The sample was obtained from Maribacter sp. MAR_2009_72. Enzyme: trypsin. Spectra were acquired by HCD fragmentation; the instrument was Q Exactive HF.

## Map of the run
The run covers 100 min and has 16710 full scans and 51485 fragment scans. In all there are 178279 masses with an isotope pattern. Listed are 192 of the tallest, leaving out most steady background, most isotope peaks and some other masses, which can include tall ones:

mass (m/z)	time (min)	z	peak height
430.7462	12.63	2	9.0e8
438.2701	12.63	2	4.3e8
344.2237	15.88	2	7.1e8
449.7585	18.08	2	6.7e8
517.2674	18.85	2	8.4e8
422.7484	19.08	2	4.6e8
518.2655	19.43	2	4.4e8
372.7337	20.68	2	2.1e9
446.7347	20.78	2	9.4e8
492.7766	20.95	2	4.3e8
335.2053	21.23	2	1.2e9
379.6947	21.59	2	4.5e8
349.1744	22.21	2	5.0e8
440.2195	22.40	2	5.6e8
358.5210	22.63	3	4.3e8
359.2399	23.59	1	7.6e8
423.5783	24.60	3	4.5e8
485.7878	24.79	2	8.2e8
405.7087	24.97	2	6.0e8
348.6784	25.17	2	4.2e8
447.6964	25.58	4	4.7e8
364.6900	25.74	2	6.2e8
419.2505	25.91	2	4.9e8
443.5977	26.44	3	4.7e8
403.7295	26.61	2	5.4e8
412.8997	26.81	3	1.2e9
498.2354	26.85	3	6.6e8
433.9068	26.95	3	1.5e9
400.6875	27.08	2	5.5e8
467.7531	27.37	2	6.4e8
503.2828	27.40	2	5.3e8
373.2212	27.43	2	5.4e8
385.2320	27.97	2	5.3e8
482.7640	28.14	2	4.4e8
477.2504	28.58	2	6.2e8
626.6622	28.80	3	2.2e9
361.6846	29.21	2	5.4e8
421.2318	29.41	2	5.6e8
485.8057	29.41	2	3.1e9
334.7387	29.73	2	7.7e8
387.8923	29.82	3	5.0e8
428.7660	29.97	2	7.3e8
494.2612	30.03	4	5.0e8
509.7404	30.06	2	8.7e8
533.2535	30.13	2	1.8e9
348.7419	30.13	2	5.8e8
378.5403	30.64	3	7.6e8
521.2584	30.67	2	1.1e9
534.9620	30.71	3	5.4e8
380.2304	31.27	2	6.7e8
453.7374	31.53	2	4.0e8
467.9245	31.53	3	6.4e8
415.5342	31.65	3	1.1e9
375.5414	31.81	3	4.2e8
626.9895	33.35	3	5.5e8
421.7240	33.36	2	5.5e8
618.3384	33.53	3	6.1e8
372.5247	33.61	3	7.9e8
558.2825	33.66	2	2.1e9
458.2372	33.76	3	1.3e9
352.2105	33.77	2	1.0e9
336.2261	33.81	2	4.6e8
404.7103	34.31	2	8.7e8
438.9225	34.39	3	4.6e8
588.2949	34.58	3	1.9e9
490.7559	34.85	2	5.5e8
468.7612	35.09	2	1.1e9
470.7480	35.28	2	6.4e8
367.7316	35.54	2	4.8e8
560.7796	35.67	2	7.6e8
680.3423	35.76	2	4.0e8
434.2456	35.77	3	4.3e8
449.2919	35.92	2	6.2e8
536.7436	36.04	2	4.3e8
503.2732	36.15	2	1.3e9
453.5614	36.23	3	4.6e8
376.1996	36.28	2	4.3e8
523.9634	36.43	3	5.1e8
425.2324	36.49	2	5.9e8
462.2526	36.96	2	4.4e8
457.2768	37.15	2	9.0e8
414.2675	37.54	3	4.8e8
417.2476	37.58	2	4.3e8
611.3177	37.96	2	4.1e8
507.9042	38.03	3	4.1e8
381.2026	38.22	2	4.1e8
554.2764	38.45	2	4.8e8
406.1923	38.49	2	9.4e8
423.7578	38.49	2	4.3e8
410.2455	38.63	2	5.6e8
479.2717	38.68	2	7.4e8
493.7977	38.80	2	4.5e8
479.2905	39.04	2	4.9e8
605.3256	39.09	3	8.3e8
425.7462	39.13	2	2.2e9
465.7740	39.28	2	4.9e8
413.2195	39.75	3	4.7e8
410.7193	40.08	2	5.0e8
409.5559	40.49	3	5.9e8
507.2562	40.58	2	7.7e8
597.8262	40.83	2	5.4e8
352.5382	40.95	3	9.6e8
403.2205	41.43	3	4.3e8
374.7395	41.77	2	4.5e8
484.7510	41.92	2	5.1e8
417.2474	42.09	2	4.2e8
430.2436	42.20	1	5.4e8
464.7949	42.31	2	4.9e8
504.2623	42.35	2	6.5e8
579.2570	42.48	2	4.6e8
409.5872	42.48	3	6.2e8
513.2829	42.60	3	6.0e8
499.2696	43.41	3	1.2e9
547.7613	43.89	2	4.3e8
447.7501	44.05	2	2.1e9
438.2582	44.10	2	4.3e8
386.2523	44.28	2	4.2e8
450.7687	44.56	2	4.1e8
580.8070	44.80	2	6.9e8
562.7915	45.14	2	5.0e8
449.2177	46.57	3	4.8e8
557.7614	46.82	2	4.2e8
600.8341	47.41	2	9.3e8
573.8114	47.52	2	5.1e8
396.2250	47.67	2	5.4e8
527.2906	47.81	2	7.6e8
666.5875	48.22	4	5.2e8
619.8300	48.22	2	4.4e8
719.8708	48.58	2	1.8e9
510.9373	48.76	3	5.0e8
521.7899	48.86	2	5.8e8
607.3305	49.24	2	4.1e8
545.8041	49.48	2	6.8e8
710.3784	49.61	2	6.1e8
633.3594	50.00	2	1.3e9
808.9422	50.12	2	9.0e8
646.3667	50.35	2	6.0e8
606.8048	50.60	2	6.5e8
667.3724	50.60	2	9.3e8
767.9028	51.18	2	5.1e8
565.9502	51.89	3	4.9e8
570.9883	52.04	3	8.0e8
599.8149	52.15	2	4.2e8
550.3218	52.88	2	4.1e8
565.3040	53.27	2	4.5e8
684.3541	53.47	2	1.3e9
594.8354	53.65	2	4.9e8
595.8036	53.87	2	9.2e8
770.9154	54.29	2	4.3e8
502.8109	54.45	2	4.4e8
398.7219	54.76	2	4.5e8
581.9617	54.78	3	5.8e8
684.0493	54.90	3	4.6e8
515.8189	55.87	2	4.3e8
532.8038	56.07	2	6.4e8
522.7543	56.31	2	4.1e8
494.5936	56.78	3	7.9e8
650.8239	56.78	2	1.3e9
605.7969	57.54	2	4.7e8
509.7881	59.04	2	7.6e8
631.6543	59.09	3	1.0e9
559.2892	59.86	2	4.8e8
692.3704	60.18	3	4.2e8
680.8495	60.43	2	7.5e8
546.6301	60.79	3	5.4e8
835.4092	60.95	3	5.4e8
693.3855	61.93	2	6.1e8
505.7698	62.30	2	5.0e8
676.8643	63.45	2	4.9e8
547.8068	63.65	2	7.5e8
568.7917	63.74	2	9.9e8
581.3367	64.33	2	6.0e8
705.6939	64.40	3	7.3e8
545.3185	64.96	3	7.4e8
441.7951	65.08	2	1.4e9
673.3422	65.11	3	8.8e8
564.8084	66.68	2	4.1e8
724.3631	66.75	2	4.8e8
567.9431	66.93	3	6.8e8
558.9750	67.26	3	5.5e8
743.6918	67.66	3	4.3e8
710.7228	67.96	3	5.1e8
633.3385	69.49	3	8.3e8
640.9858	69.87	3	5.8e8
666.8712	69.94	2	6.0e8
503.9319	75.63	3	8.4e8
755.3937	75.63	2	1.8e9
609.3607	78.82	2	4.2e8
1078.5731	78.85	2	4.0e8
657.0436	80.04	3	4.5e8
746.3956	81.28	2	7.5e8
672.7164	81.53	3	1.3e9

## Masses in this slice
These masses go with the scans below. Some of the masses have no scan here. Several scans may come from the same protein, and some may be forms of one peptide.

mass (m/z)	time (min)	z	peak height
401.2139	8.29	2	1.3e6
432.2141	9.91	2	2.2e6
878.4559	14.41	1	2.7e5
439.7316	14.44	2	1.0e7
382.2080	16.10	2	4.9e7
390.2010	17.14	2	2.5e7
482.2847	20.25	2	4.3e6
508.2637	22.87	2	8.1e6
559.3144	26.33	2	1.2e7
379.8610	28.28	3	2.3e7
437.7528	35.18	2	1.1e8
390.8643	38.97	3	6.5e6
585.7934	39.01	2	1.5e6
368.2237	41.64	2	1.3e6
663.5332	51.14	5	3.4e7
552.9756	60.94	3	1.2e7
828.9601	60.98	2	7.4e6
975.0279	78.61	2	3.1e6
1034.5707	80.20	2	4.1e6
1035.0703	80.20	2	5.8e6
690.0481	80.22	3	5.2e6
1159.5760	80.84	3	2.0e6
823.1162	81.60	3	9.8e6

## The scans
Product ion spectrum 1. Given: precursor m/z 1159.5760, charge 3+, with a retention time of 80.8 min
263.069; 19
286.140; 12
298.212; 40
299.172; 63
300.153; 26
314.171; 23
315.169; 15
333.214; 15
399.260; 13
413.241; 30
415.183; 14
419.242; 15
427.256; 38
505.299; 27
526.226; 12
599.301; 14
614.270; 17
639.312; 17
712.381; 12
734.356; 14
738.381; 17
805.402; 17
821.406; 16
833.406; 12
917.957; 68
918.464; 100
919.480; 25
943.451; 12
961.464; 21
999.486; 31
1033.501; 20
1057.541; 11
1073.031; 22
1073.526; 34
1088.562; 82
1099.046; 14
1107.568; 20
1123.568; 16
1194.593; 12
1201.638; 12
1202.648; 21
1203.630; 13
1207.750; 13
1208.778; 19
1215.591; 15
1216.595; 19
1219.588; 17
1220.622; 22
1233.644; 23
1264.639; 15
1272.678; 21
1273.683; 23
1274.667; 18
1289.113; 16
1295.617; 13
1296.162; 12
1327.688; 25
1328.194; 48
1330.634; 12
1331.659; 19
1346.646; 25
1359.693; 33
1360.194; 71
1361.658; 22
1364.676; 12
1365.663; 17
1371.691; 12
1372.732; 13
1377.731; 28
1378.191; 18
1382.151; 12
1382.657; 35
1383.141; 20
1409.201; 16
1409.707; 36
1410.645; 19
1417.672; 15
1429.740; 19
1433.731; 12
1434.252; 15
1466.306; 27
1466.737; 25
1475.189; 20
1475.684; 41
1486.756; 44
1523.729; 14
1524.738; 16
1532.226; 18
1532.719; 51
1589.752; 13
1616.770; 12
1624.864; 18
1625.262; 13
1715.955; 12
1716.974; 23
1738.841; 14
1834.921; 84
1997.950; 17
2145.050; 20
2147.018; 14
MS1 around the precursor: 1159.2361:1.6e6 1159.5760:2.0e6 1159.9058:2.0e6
Annotation: 333.21 y3 | 505.30 y5 | 734.36 y7 | 805.40 y8 | 1033.50 y10 | 1219.59 y11 | 1429.74 y13 | 1486.76 y14 | 1834.92 y18 | 917.96 y18^2 | 1997.95 y19 | 999.49 y19^2 | 2145.05 y20 | 1073.03 y20^2 | 1215.59 y23^2 | 1289.11 y24^2 | 1346.65 y25^2 | 1382.15 y26^2 | 1417.67 y27^2 | 1475.19 y28^2 | 1524.74 y29^2 | 298.21 b3 | 427.26 b4 | 712.38 b7 | 1330.63 b13 | 399.26 a4 | 286.14 internal VDA | 299.17 internal LAN | 300.15 internal AEV | 314.17 internal LAE | 413.24 internal LAEV | 415.18 internal AEVD | 918.46 y18^2 isotope | 1073.53 y20^2 isotope | 1382.66 y26^2 isotope | 1475.68 y28^2 isotope
Likeliest peptide: ILAEVDAADFDAVFYPGGHGPLWDLANDATSVK with an M+2 precursor - firm, 99%

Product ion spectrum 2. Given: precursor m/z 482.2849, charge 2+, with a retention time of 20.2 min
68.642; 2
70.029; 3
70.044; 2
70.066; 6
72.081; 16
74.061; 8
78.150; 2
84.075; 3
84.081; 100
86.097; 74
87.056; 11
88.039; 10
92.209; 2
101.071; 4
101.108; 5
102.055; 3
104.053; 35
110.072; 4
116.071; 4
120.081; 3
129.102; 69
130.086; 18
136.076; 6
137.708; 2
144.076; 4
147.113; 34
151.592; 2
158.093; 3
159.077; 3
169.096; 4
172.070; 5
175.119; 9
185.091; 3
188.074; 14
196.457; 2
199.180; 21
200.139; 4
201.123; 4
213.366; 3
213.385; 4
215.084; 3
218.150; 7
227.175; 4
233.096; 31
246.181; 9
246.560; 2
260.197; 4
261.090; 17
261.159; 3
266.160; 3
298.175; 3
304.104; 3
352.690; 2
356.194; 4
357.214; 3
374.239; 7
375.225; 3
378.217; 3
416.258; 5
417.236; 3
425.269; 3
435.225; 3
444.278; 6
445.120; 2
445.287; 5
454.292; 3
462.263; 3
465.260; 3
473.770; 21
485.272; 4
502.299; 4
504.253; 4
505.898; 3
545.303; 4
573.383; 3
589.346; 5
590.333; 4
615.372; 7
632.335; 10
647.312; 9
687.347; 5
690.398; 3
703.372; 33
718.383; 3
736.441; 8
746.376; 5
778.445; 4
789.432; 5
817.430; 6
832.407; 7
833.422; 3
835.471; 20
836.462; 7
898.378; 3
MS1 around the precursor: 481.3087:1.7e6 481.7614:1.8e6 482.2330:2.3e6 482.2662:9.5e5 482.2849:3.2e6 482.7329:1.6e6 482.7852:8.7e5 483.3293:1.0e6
Annotation: 147.11 y1 | 260.20 y2 | 374.24 y3 | 502.30 y4 | 778.45 y6 | 835.47 y7 | 590.33 b5 | 352.69 b6^2 | 129.10 y1-18 | 130.09 y1-17 | 357.21 y3-17 | 485.27 y4-17 | 169.10 b2-17 | 687.35 b6-17 | 101.11 a1 | 473.77 precursor-17^2 | 356.19 internal LQN | 84.08 immonium K-17 | 86.10 immonium L/I | 87.06 immonium N | 101.07 immonium Q | 136.08 immonium Y
Likeliest peptide: KGYLQNIK - firm, 99%

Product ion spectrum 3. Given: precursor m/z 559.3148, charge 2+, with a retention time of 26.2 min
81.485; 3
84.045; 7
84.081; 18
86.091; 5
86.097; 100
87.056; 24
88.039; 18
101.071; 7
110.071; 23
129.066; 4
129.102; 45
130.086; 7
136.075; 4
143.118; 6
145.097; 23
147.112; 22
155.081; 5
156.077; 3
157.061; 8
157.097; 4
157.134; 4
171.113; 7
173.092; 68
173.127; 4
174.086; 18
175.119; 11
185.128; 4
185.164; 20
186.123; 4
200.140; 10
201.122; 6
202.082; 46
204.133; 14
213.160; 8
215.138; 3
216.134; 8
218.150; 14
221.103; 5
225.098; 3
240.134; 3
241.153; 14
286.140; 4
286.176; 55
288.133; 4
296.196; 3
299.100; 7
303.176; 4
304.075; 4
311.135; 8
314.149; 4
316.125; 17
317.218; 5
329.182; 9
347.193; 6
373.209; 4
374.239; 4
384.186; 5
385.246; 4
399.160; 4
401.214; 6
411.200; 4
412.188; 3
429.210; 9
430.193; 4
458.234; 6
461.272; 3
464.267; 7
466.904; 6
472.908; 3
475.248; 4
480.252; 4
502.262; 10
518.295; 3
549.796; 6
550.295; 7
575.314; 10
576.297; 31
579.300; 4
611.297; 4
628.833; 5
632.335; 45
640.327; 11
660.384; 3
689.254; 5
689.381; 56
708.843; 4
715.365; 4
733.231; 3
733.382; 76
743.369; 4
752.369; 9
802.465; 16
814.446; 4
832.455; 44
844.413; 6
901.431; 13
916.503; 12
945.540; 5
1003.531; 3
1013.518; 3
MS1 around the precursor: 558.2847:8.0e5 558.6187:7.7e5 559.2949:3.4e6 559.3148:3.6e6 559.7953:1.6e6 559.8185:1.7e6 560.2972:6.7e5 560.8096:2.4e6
Annotation: 147.11 y1 | 204.13 y2 | 317.22 y3 | 374.24 y4 | 461.27 y5 | 518.30 y6 | 575.31 y7 | 632.34 y8 | 733.38 y9 | 832.46 y10 | 945.54 y11 | 173.09 b2 | 286.18 b3 | 385.25 b4 | 129.10 y1-18 | 130.09 y1-17 | 186.12 y2-18 | 715.37 y9-18 | 814.45 y10-18 | 464.27 y11-18^2 | 155.08 b2-18 | 145.10 a2 | 143.12 internal GI-28 | 157.13 internal AI-28 | 171.11 internal GI | 173.13 internal VT-28 | 185.13 internal AI | 185.16 internal IV-28 | 201.12 internal VT | 213.16 internal IV | 84.08 immonium K-17 | 86.10 immonium L/I
Likeliest peptide: TAIVTGGGSGIGK - firm, 99%
Probably co-isolated: NSNILTQEAK [z=2] - 202.08 b2 | 218.15 y2 | 316.13 b3 | 347.19 y3 | 429.21 b4 | 475.25 y4 | 576.30 y5 | 689.38 y6 | 802.47 y7 | 916.50 y8

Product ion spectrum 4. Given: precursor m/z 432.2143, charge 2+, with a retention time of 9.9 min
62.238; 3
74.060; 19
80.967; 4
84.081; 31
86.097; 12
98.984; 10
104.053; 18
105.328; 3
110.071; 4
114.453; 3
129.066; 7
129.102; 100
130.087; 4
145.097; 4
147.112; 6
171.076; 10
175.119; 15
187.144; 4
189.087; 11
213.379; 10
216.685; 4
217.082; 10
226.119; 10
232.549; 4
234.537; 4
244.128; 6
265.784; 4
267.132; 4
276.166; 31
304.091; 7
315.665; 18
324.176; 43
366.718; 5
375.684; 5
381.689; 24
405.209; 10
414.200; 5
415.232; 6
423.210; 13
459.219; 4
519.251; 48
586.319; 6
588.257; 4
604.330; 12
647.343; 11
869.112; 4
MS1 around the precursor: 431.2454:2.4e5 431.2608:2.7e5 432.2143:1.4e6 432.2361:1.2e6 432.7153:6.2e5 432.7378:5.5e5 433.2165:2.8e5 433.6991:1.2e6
Annotation: -
Likeliest peptide: no peptide assigned

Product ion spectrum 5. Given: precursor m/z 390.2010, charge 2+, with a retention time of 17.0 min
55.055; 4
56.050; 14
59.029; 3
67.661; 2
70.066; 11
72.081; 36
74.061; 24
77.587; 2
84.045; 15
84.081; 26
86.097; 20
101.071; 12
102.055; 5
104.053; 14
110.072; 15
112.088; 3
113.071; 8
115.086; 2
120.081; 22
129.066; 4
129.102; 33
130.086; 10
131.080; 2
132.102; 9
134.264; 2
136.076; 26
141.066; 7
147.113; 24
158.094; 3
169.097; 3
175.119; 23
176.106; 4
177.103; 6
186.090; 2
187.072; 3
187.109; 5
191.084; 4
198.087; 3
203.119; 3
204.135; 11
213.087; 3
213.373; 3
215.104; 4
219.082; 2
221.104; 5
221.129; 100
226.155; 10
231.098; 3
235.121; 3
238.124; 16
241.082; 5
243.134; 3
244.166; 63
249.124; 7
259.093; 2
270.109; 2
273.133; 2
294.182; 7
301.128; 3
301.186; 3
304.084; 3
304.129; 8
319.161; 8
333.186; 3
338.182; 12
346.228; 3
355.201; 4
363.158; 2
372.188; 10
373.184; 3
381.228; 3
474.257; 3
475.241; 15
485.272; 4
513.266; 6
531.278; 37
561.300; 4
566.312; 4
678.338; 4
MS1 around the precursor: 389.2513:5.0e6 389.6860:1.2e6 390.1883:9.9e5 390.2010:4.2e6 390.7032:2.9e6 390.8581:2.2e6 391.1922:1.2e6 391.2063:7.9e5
Annotation: 147.11 y1 | 244.17 y2 | 474.26 y4 | 531.28 y5 | 678.34 y6 | 249.12 b2 | 129.10 y1-18 | 130.09 y1-17 | 226.16 y2-18 | 355.20 y3-18 | 513.27 y5-18 | 74.06 a1 | 221.13 a2 | 70.07 immonium P | 84.05 immonium E-18 | 84.08 immonium K-17 | 102.06 immonium E | 120.08 immonium F
Likeliest peptide: TFGTEPK - firm, 99%

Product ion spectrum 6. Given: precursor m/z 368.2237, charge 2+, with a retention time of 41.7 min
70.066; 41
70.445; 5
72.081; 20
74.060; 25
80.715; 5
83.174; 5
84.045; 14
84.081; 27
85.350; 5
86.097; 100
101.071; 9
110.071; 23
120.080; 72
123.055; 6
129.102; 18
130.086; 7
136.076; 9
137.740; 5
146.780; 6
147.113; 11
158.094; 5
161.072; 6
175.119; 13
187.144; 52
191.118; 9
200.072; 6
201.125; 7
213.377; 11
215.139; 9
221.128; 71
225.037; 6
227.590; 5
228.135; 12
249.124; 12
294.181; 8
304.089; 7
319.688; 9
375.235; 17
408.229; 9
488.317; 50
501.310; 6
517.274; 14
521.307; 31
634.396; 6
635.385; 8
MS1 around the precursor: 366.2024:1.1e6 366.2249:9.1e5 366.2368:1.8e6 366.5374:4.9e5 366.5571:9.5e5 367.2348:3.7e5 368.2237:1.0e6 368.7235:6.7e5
Annotation: -
Likeliest peptide: unidentified

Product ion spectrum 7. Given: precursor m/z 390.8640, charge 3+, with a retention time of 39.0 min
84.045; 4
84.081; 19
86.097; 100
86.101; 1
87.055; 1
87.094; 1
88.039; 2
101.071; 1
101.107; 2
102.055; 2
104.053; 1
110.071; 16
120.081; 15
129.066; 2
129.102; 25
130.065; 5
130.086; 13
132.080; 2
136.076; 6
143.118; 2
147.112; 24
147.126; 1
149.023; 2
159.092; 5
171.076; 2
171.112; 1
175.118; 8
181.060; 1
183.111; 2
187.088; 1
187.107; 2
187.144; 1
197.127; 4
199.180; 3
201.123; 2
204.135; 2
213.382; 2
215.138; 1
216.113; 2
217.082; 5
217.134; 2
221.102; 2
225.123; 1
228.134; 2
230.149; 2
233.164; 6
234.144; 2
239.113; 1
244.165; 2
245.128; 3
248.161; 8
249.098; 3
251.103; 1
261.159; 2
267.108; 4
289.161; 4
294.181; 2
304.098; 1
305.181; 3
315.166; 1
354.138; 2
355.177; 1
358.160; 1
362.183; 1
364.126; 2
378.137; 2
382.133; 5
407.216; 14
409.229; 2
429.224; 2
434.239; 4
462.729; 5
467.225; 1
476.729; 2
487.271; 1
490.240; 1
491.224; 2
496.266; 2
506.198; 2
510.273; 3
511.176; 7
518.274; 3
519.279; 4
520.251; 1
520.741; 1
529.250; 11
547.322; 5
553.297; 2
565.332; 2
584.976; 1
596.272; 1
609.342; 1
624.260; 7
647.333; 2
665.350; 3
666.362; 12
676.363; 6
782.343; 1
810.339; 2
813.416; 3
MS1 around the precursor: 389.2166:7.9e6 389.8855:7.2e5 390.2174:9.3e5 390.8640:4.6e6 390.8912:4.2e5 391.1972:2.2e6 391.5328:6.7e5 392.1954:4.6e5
Annotation: 147.11 y1 | 248.16 y2 | 434.24 y3 | 547.32 y4 | 676.36 y5 | 813.42 y6 | 407.22 y6^2 | 529.25 y8^2 | 358.16 b3 | 624.26 b5 | 129.10 y1-18 | 130.09 y1-17 | 230.15 y2-18 | 462.73 y7-18^2 | 520.74 y8-17^2 | 201.12 a2 | 239.11 internal EH-28 | 249.10 internal EH-18 | 267.11 internal EH | 364.13 internal DEH-18 | 382.13 internal DEH | 511.18 internal DEHE | 84.05 immonium E-18 | 84.08 immonium K-17 | 86.10 immonium L/I | 88.04 immonium D | 101.11 immonium K | 102.06 immonium E | 110.07 immonium H | 159.09 immonium W
Likeliest peptide: IDEHELWTK - firm, 99%

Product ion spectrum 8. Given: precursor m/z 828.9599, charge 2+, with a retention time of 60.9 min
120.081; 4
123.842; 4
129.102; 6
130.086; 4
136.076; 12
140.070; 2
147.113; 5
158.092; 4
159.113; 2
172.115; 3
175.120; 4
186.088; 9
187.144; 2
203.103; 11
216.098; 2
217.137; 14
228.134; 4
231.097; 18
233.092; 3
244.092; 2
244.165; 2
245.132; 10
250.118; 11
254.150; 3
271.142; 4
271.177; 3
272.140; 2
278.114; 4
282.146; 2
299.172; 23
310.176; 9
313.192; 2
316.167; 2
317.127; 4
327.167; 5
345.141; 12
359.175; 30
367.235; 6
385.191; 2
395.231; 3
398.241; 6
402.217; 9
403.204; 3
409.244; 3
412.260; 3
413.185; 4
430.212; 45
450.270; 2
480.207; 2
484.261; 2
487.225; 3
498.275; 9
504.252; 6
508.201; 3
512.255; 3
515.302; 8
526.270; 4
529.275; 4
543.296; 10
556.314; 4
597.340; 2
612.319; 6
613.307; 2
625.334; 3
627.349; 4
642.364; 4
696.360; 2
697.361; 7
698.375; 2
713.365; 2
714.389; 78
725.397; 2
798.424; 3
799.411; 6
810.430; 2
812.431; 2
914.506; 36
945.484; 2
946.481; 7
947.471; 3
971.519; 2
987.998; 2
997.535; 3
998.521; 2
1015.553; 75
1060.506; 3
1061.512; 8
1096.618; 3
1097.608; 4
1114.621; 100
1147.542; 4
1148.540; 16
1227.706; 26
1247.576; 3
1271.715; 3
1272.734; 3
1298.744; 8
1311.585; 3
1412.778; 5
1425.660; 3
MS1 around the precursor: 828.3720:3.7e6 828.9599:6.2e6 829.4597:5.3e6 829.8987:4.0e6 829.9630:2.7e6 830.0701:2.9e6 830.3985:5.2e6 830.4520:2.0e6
Annotation: 175.12 y1 | 403.20 y3 | 504.25 y4 | 714.39 y6 | 914.51 y8 | 1015.55 y9 | 1114.62 y10 | 1227.71 y11 | 1298.74 y12 | 1412.78 y13 | 245.13 b2 | 359.18 b3 | 430.21 b4 | 543.30 b5 | 642.36 b6 | 158.09 y1-17 | 385.19 y3-18 | 487.23 y4-17 | 697.36 y6-17 | 997.54 y9-18 | 998.52 y9-17 | 1096.62 y10-18 | 413.19 b4-17 | 526.27 b5-17 | 625.33 b6-17 | 725.40 b7-18 | 812.43 b8-18 | 217.14 a2 | 402.22 a4 | 515.30 a5 | 186.09 internal NA | 216.10 internal TN | 228.13 internal LN | 299.17 internal LNA | 398.24 internal NAIV
Likeliest peptide: MLNAIVTSLPITNNR - firm, 99%

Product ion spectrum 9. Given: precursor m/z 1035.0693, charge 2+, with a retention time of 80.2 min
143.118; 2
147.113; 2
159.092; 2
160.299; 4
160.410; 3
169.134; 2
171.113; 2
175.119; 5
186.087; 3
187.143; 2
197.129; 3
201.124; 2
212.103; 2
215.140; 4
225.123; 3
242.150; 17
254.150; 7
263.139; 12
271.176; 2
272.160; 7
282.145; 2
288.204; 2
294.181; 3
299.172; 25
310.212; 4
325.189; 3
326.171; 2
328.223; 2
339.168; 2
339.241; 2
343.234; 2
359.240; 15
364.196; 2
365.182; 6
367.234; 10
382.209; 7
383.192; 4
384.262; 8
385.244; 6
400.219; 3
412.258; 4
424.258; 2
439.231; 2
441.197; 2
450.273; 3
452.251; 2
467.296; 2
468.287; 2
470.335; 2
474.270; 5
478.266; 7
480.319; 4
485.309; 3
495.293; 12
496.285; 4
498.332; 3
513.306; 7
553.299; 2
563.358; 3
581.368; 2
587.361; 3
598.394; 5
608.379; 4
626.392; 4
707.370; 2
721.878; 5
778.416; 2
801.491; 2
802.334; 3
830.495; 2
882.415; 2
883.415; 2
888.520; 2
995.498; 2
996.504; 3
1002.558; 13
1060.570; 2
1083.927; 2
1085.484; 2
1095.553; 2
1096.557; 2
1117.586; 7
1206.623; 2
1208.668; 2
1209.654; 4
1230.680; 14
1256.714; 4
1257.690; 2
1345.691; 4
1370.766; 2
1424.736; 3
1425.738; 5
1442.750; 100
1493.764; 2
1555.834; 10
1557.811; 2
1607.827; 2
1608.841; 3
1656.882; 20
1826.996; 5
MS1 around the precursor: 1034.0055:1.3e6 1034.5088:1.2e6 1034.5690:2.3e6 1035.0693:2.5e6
Annotation: 175.12 y1 | 288.20 y2 | 359.24 y3 | 474.27 y4 | 587.36 y5 | 801.49 y7 | 888.52 y8 | 1002.56 y9 | 1117.59 y10 | 1230.68 y11 | 1345.69 y12 | 1442.75 y13 | 721.88 y13^2 | 1555.83 y14 | 778.42 y14^2 | 1656.88 y15 | 1827.00 y17 | 242.15 b2 | 299.17 b3 | 412.26 b4 | 513.31 b5 | 626.39 b6 | 1424.74 y13-18 | 1425.74 y13-17 | 225.12 b2-17 | 282.15 b3-17 | 495.29 b5-18 | 496.29 b5-17 | 608.38 b6-18 | 271.18 a3 | 384.26 a4 | 485.31 a5 | 598.39 a6 | 143.12 internal GI-28 | 171.11 internal GI | 186.09 internal QG | 187.14 internal IT-28 | 197.13 internal IT-18 | 215.14 internal IT | 254.15 internal GIT-18 | 272.16 internal GIT | 310.21 internal ITL-18 | 326.17 internal LPD | 328.22 internal ITL | 385.24 internal GITL | 400.22 internal QGIT | 441.20 internal PDLD
Likeliest peptide: LQGITLPDLDNSTLLDALR with an M+1 precursor - firm, 99%

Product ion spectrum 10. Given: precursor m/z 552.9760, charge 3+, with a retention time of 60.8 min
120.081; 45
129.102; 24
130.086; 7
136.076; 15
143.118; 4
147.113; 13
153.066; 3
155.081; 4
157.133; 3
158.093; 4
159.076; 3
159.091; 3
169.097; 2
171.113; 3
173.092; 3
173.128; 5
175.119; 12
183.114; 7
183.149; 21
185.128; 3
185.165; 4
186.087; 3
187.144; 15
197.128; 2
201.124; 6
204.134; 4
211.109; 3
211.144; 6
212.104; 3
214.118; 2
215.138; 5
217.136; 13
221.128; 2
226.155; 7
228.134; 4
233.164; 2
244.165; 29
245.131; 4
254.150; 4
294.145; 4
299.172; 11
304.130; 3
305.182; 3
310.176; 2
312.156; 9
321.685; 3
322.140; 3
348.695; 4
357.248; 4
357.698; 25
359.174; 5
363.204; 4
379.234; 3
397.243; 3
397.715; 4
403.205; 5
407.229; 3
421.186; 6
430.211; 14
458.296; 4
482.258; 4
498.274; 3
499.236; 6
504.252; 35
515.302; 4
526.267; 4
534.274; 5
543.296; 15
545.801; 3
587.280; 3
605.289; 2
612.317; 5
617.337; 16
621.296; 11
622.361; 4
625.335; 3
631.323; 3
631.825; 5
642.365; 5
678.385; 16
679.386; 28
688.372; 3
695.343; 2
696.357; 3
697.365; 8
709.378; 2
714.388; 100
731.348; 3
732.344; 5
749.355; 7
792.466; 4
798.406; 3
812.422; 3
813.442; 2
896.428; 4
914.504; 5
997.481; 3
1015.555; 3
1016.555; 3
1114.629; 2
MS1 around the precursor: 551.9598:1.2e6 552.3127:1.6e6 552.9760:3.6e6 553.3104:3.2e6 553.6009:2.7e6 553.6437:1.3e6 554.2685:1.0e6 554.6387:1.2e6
Same neutral mass as scan 8, at another charge and at about the same time. The peaks in common include scan 8's b6, y1, y3, y4, y6, y8, y9 and y10.
Annotation: 175.12 y1 | 403.21 y3 | 504.25 y4 | 617.34 y5 | 714.39 y6 | 357.70 y6^2 | 914.50 y8 | 1015.56 y9 | 1114.63 y10 | 245.13 b2 | 359.17 b3 | 430.21 b4 | 543.30 b5 | 642.37 b6 | 158.09 y1-17 | 697.37 y6-17 | 348.70 y6-18^2 | 526.27 b5-17 | 625.34 b6-17 | 217.14 a2 | 515.30 a5 | 299.17 internal LNA | 1016.56 y9 isotope
Likeliest peptide: MLNAIVTSLPITNNR - firm, 99%

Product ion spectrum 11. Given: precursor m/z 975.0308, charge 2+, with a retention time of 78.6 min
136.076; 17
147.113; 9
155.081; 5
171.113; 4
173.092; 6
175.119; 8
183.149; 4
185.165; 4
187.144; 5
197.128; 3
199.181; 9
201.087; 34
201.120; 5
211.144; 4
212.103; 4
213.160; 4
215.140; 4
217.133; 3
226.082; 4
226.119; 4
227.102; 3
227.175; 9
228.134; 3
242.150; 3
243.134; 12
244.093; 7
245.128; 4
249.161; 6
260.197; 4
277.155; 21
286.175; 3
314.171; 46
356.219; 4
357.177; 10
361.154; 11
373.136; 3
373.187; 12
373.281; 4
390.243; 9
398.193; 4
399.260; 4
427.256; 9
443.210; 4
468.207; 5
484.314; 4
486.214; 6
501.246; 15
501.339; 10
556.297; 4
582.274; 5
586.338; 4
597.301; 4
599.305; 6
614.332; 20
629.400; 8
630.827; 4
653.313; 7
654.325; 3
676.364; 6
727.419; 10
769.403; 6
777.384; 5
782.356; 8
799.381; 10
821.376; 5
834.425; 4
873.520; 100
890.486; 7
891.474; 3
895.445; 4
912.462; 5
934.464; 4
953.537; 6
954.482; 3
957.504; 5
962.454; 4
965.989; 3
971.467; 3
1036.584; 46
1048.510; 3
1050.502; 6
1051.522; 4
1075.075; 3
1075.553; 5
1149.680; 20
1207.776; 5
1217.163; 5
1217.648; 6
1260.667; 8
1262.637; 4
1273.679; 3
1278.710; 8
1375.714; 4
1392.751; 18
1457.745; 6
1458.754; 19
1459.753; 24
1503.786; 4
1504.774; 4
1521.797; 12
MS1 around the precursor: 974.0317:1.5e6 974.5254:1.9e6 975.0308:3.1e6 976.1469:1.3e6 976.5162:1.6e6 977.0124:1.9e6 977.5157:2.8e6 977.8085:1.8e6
Annotation: 147.11 y1 | 260.20 y2 | 373.28 y3 | 501.34 y4 | 629.40 y5 | 873.52 y7 | 1036.58 y8 | 1278.71 y10 | 1392.75 y11 | 1521.80 y12 | 201.09 b2 | 314.17 b3 | 427.26 b4 | 556.30 b5 | 799.38 b7 | 912.46 b8 | 484.31 y4-17 | 1503.79 y12-18 | 1504.77 y12-17 | 653.31 b6-17 | 782.36 b7-17 | 895.45 b8-17 | 173.09 a2 | 286.18 a3 | 399.26 a4 | 199.18 internal LL-28 | 215.14 internal EL-28 | 217.13 internal PF-28 | 226.08 internal EN-18 | 227.18 internal LL | 242.15 internal QL | 243.13 internal EL | 244.09 internal EN | 245.13 internal PF | 249.16 internal LY-28 | 277.16 internal LY | 356.22 internal ELL | 357.18 internal LEN | 373.14 internal ENE | 373.19 internal PFQ | 501.25 internal PFQQ | 614.33 internal PFQQL | 727.42 internal PFQQLI | 136.08 immonium Y
Likeliest peptide: AELLENELYPFQQLIK with an M+1 precursor - firm, 99%

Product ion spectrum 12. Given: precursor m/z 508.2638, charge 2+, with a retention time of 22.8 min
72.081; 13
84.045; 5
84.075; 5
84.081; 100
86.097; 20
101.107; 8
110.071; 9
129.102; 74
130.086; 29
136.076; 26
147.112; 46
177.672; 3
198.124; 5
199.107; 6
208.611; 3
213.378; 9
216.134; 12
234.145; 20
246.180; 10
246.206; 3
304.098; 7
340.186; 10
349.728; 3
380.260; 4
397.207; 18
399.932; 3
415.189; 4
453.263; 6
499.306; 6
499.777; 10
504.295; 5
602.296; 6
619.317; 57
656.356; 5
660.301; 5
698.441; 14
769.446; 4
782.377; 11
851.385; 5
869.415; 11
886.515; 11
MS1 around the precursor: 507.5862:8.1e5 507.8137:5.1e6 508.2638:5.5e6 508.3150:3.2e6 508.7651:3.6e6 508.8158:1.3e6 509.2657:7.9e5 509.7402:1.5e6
Annotation: 147.11 y1 | 234.15 y2 | 397.21 y3 | 504.30 b4 | 619.32 b5 | 782.38 b6 | 869.42 b7 | 129.10 y1-18 | 130.09 y1-17 | 216.13 y2-18 | 602.30 b5-17 | 84.08 immonium K-17 | 86.10 immonium L/I | 101.11 immonium K | 136.08 immonium Y
Likeliest peptide: RLAYDYSK - fair, 75%

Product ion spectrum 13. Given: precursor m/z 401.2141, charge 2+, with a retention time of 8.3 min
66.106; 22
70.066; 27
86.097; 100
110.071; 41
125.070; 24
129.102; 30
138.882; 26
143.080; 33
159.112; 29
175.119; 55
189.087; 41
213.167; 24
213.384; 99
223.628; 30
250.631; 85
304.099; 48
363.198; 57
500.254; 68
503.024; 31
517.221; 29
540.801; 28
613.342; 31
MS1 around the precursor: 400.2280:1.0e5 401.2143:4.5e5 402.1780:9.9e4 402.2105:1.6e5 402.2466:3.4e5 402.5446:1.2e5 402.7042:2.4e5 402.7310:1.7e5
Annotation: 175.12 y1 | 363.20 y3 | 500.25 y4 | 250.63 y4^2 | 613.34 y5 | 189.09 b2 | 86.10 immonium L/I | 110.07 immonium H
Likeliest peptide: STLHTSR - fair, 75%

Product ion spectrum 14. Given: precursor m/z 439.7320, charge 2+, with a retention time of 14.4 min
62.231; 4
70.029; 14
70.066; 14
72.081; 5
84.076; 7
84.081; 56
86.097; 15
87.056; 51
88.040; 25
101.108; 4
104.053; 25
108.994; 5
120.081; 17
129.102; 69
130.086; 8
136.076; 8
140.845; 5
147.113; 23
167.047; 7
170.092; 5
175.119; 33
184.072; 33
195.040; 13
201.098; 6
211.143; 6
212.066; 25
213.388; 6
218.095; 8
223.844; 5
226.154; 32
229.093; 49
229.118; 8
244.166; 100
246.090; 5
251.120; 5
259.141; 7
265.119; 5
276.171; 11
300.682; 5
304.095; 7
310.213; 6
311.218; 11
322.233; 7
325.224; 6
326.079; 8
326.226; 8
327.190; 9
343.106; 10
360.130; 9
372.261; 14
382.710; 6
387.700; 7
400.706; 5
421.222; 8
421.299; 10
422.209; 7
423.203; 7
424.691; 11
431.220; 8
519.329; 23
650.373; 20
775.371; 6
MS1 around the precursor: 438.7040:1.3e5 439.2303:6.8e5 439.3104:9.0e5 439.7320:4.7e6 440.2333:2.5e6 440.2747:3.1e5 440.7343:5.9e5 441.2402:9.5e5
Annotation: 147.11 y1 | 244.17 y2 | 372.26 y3 | 519.33 y4 | 650.37 y5 | 382.71 y6^2 | 229.09 b2 | 360.13 b3 | 129.10 y1-18 | 130.09 y1-17 | 226.15 y2-18 | 212.07 b2-17 | 343.11 b3-17 | 87.06 a1 | 201.10 a2 | 431.22 precursor-17^2 | 218.10 internal NM-28 | 246.09 internal NM | 276.17 internal FK | 70.07 immonium P | 84.08 immonium K-17 | 101.11 immonium K | 104.05 immonium M | 120.08 immonium F
Likeliest peptide: NNMFKPK - firm, 99%

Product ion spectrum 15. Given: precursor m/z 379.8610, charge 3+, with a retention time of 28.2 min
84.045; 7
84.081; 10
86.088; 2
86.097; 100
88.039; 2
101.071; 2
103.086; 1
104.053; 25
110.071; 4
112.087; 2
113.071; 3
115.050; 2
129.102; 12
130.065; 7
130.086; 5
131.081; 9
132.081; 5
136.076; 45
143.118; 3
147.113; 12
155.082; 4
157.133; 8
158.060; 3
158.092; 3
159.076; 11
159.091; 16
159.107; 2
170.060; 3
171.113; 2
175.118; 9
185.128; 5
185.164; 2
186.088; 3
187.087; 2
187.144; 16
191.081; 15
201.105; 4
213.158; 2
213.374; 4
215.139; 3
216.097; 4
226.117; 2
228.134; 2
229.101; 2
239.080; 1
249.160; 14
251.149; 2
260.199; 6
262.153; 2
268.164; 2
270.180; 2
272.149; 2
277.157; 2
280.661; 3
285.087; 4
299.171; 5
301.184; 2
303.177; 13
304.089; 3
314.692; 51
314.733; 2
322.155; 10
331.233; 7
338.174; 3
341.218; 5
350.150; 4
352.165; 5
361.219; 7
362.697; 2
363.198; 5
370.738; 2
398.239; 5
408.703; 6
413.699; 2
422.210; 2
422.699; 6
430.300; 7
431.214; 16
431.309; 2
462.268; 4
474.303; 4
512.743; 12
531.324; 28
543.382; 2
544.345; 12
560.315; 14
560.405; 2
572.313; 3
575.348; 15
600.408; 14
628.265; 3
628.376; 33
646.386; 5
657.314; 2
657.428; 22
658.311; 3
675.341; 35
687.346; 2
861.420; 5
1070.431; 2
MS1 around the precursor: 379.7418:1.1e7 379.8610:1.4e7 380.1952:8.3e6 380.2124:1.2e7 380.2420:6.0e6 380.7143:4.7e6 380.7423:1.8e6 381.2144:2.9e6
Annotation: 175.12 y1 | 303.18 y2 | 560.32 y4 | 280.66 y4^2 | 675.34 y5 | 338.17 y5^2 | 861.42 y6 | 431.21 y6^2 | 512.74 y7^2 | 277.16 b2 | 158.09 y1-17 | 272.15 y4-17^2 | 658.31 y5-17 | 422.21 y6-18^2 | 422.70 y6-17^2 | 249.16 a2 | 84.05 immonium E-18 | 84.08 immonium K-17 | 86.10 immonium L/I | 88.04 immonium D | 101.07 immonium Q | 112.09 immonium R-17 | 136.08 immonium Y | 159.09 immonium W
Likeliest peptide: IYWDKEQR - firm, 99%
Probably co-isolated: TGGLVAIK [z=2] - 147.11 y1 | 159.08 b2 | 216.10 b3 | 260.20 y2 | 331.23 y3 | 430.30 y4 | 543.38 y5 | 600.41 y6 | 657.43 y7

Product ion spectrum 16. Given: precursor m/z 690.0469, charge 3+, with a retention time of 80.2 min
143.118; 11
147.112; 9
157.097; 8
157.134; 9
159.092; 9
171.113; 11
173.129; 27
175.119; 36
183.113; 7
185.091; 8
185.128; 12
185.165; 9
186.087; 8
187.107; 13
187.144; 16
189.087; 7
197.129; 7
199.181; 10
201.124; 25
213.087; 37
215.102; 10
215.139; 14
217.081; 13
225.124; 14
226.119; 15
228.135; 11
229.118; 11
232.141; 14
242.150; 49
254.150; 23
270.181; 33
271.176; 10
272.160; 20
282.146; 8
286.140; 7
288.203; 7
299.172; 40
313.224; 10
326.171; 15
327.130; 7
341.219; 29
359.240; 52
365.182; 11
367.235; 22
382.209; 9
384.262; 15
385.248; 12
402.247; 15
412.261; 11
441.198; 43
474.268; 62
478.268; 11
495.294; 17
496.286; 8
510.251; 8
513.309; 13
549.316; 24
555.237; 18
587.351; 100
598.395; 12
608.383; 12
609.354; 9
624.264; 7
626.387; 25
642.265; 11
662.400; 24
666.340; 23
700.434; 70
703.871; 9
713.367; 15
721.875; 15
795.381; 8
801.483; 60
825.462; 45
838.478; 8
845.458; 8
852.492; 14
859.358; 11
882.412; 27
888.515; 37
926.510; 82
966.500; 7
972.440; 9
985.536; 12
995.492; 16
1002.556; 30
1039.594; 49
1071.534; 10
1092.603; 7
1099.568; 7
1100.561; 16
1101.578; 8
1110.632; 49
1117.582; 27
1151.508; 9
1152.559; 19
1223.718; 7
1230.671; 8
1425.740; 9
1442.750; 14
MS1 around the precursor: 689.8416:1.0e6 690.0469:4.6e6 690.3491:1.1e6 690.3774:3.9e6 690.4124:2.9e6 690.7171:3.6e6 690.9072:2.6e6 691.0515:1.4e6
Annotation: 175.12 y1 | 288.20 y2 | 359.24 y3 | 474.27 y4 | 587.35 y5 | 700.43 y6 | 801.48 y7 | 888.52 y8 | 1002.56 y9 | 1117.58 y10 | 1230.67 y11 | 1442.75 y13 | 721.88 y13^2 | 242.15 b2 | 299.17 b3 | 513.31 b5 | 626.39 b6 | 985.54 y9-17 | 1099.57 y10-18 | 1100.56 y10-17 | 713.37 y13-17^2 | 225.12 b2-17 | 282.15 b3-17 | 495.29 b5-18 | 608.38 b6-18 | 271.18 a3 | 598.40 a6 | 143.12 internal GI-28 | 157.13 internal AL-28 | 171.11 internal GI | 185.09 internal PD-28 | 185.13 internal AL | 186.09 internal QG | 187.14 internal IT-28 | 189.09 internal ST | 197.13 internal IT-18 | 201.12 internal DL-28 | 213.09 internal PD | 215.14 internal IT | 229.12 internal DL | 254.15 internal GIT-18 | 272.16 internal GIT | 326.17 internal LPD | 385.25 internal GITL | 441.20 internal PDLD | 555.24 internal PDLDN
Likeliest peptide: LQGITLPDLDNSTLLDALR - firm, 99%

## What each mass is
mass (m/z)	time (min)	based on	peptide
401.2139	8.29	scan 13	STLHTSR (uncertain)
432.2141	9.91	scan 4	not assigned
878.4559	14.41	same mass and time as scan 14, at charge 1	NNMFKPK
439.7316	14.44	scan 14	NNMFKPK
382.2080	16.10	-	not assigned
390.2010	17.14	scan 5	TFGTEPK
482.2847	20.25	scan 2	KGYLQNIK
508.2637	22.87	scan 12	RLAYDYSK (uncertain)
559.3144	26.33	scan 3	TAIVTGGGSGIGK
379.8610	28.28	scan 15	IYWDKEQR
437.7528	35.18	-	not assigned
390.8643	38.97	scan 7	IDEHELWTK
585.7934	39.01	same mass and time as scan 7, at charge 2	IDEHELWTK
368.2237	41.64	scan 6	not assigned
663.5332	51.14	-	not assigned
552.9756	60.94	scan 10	MLNAIVTSLPITNNR
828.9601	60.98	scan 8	MLNAIVTSLPITNNR
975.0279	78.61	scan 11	AELLENELYPFQQLIK with an M+1 precursor
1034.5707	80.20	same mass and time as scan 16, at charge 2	LQGITLPDLDNSTLLDALR
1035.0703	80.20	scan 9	LQGITLPDLDNSTLLDALR with an M+1 precursor
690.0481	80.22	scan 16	LQGITLPDLDNSTLLDALR
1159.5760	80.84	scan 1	ILAEVDAADFDAVFYPGGHGPLWDLANDATSVK with an M+2 precursor
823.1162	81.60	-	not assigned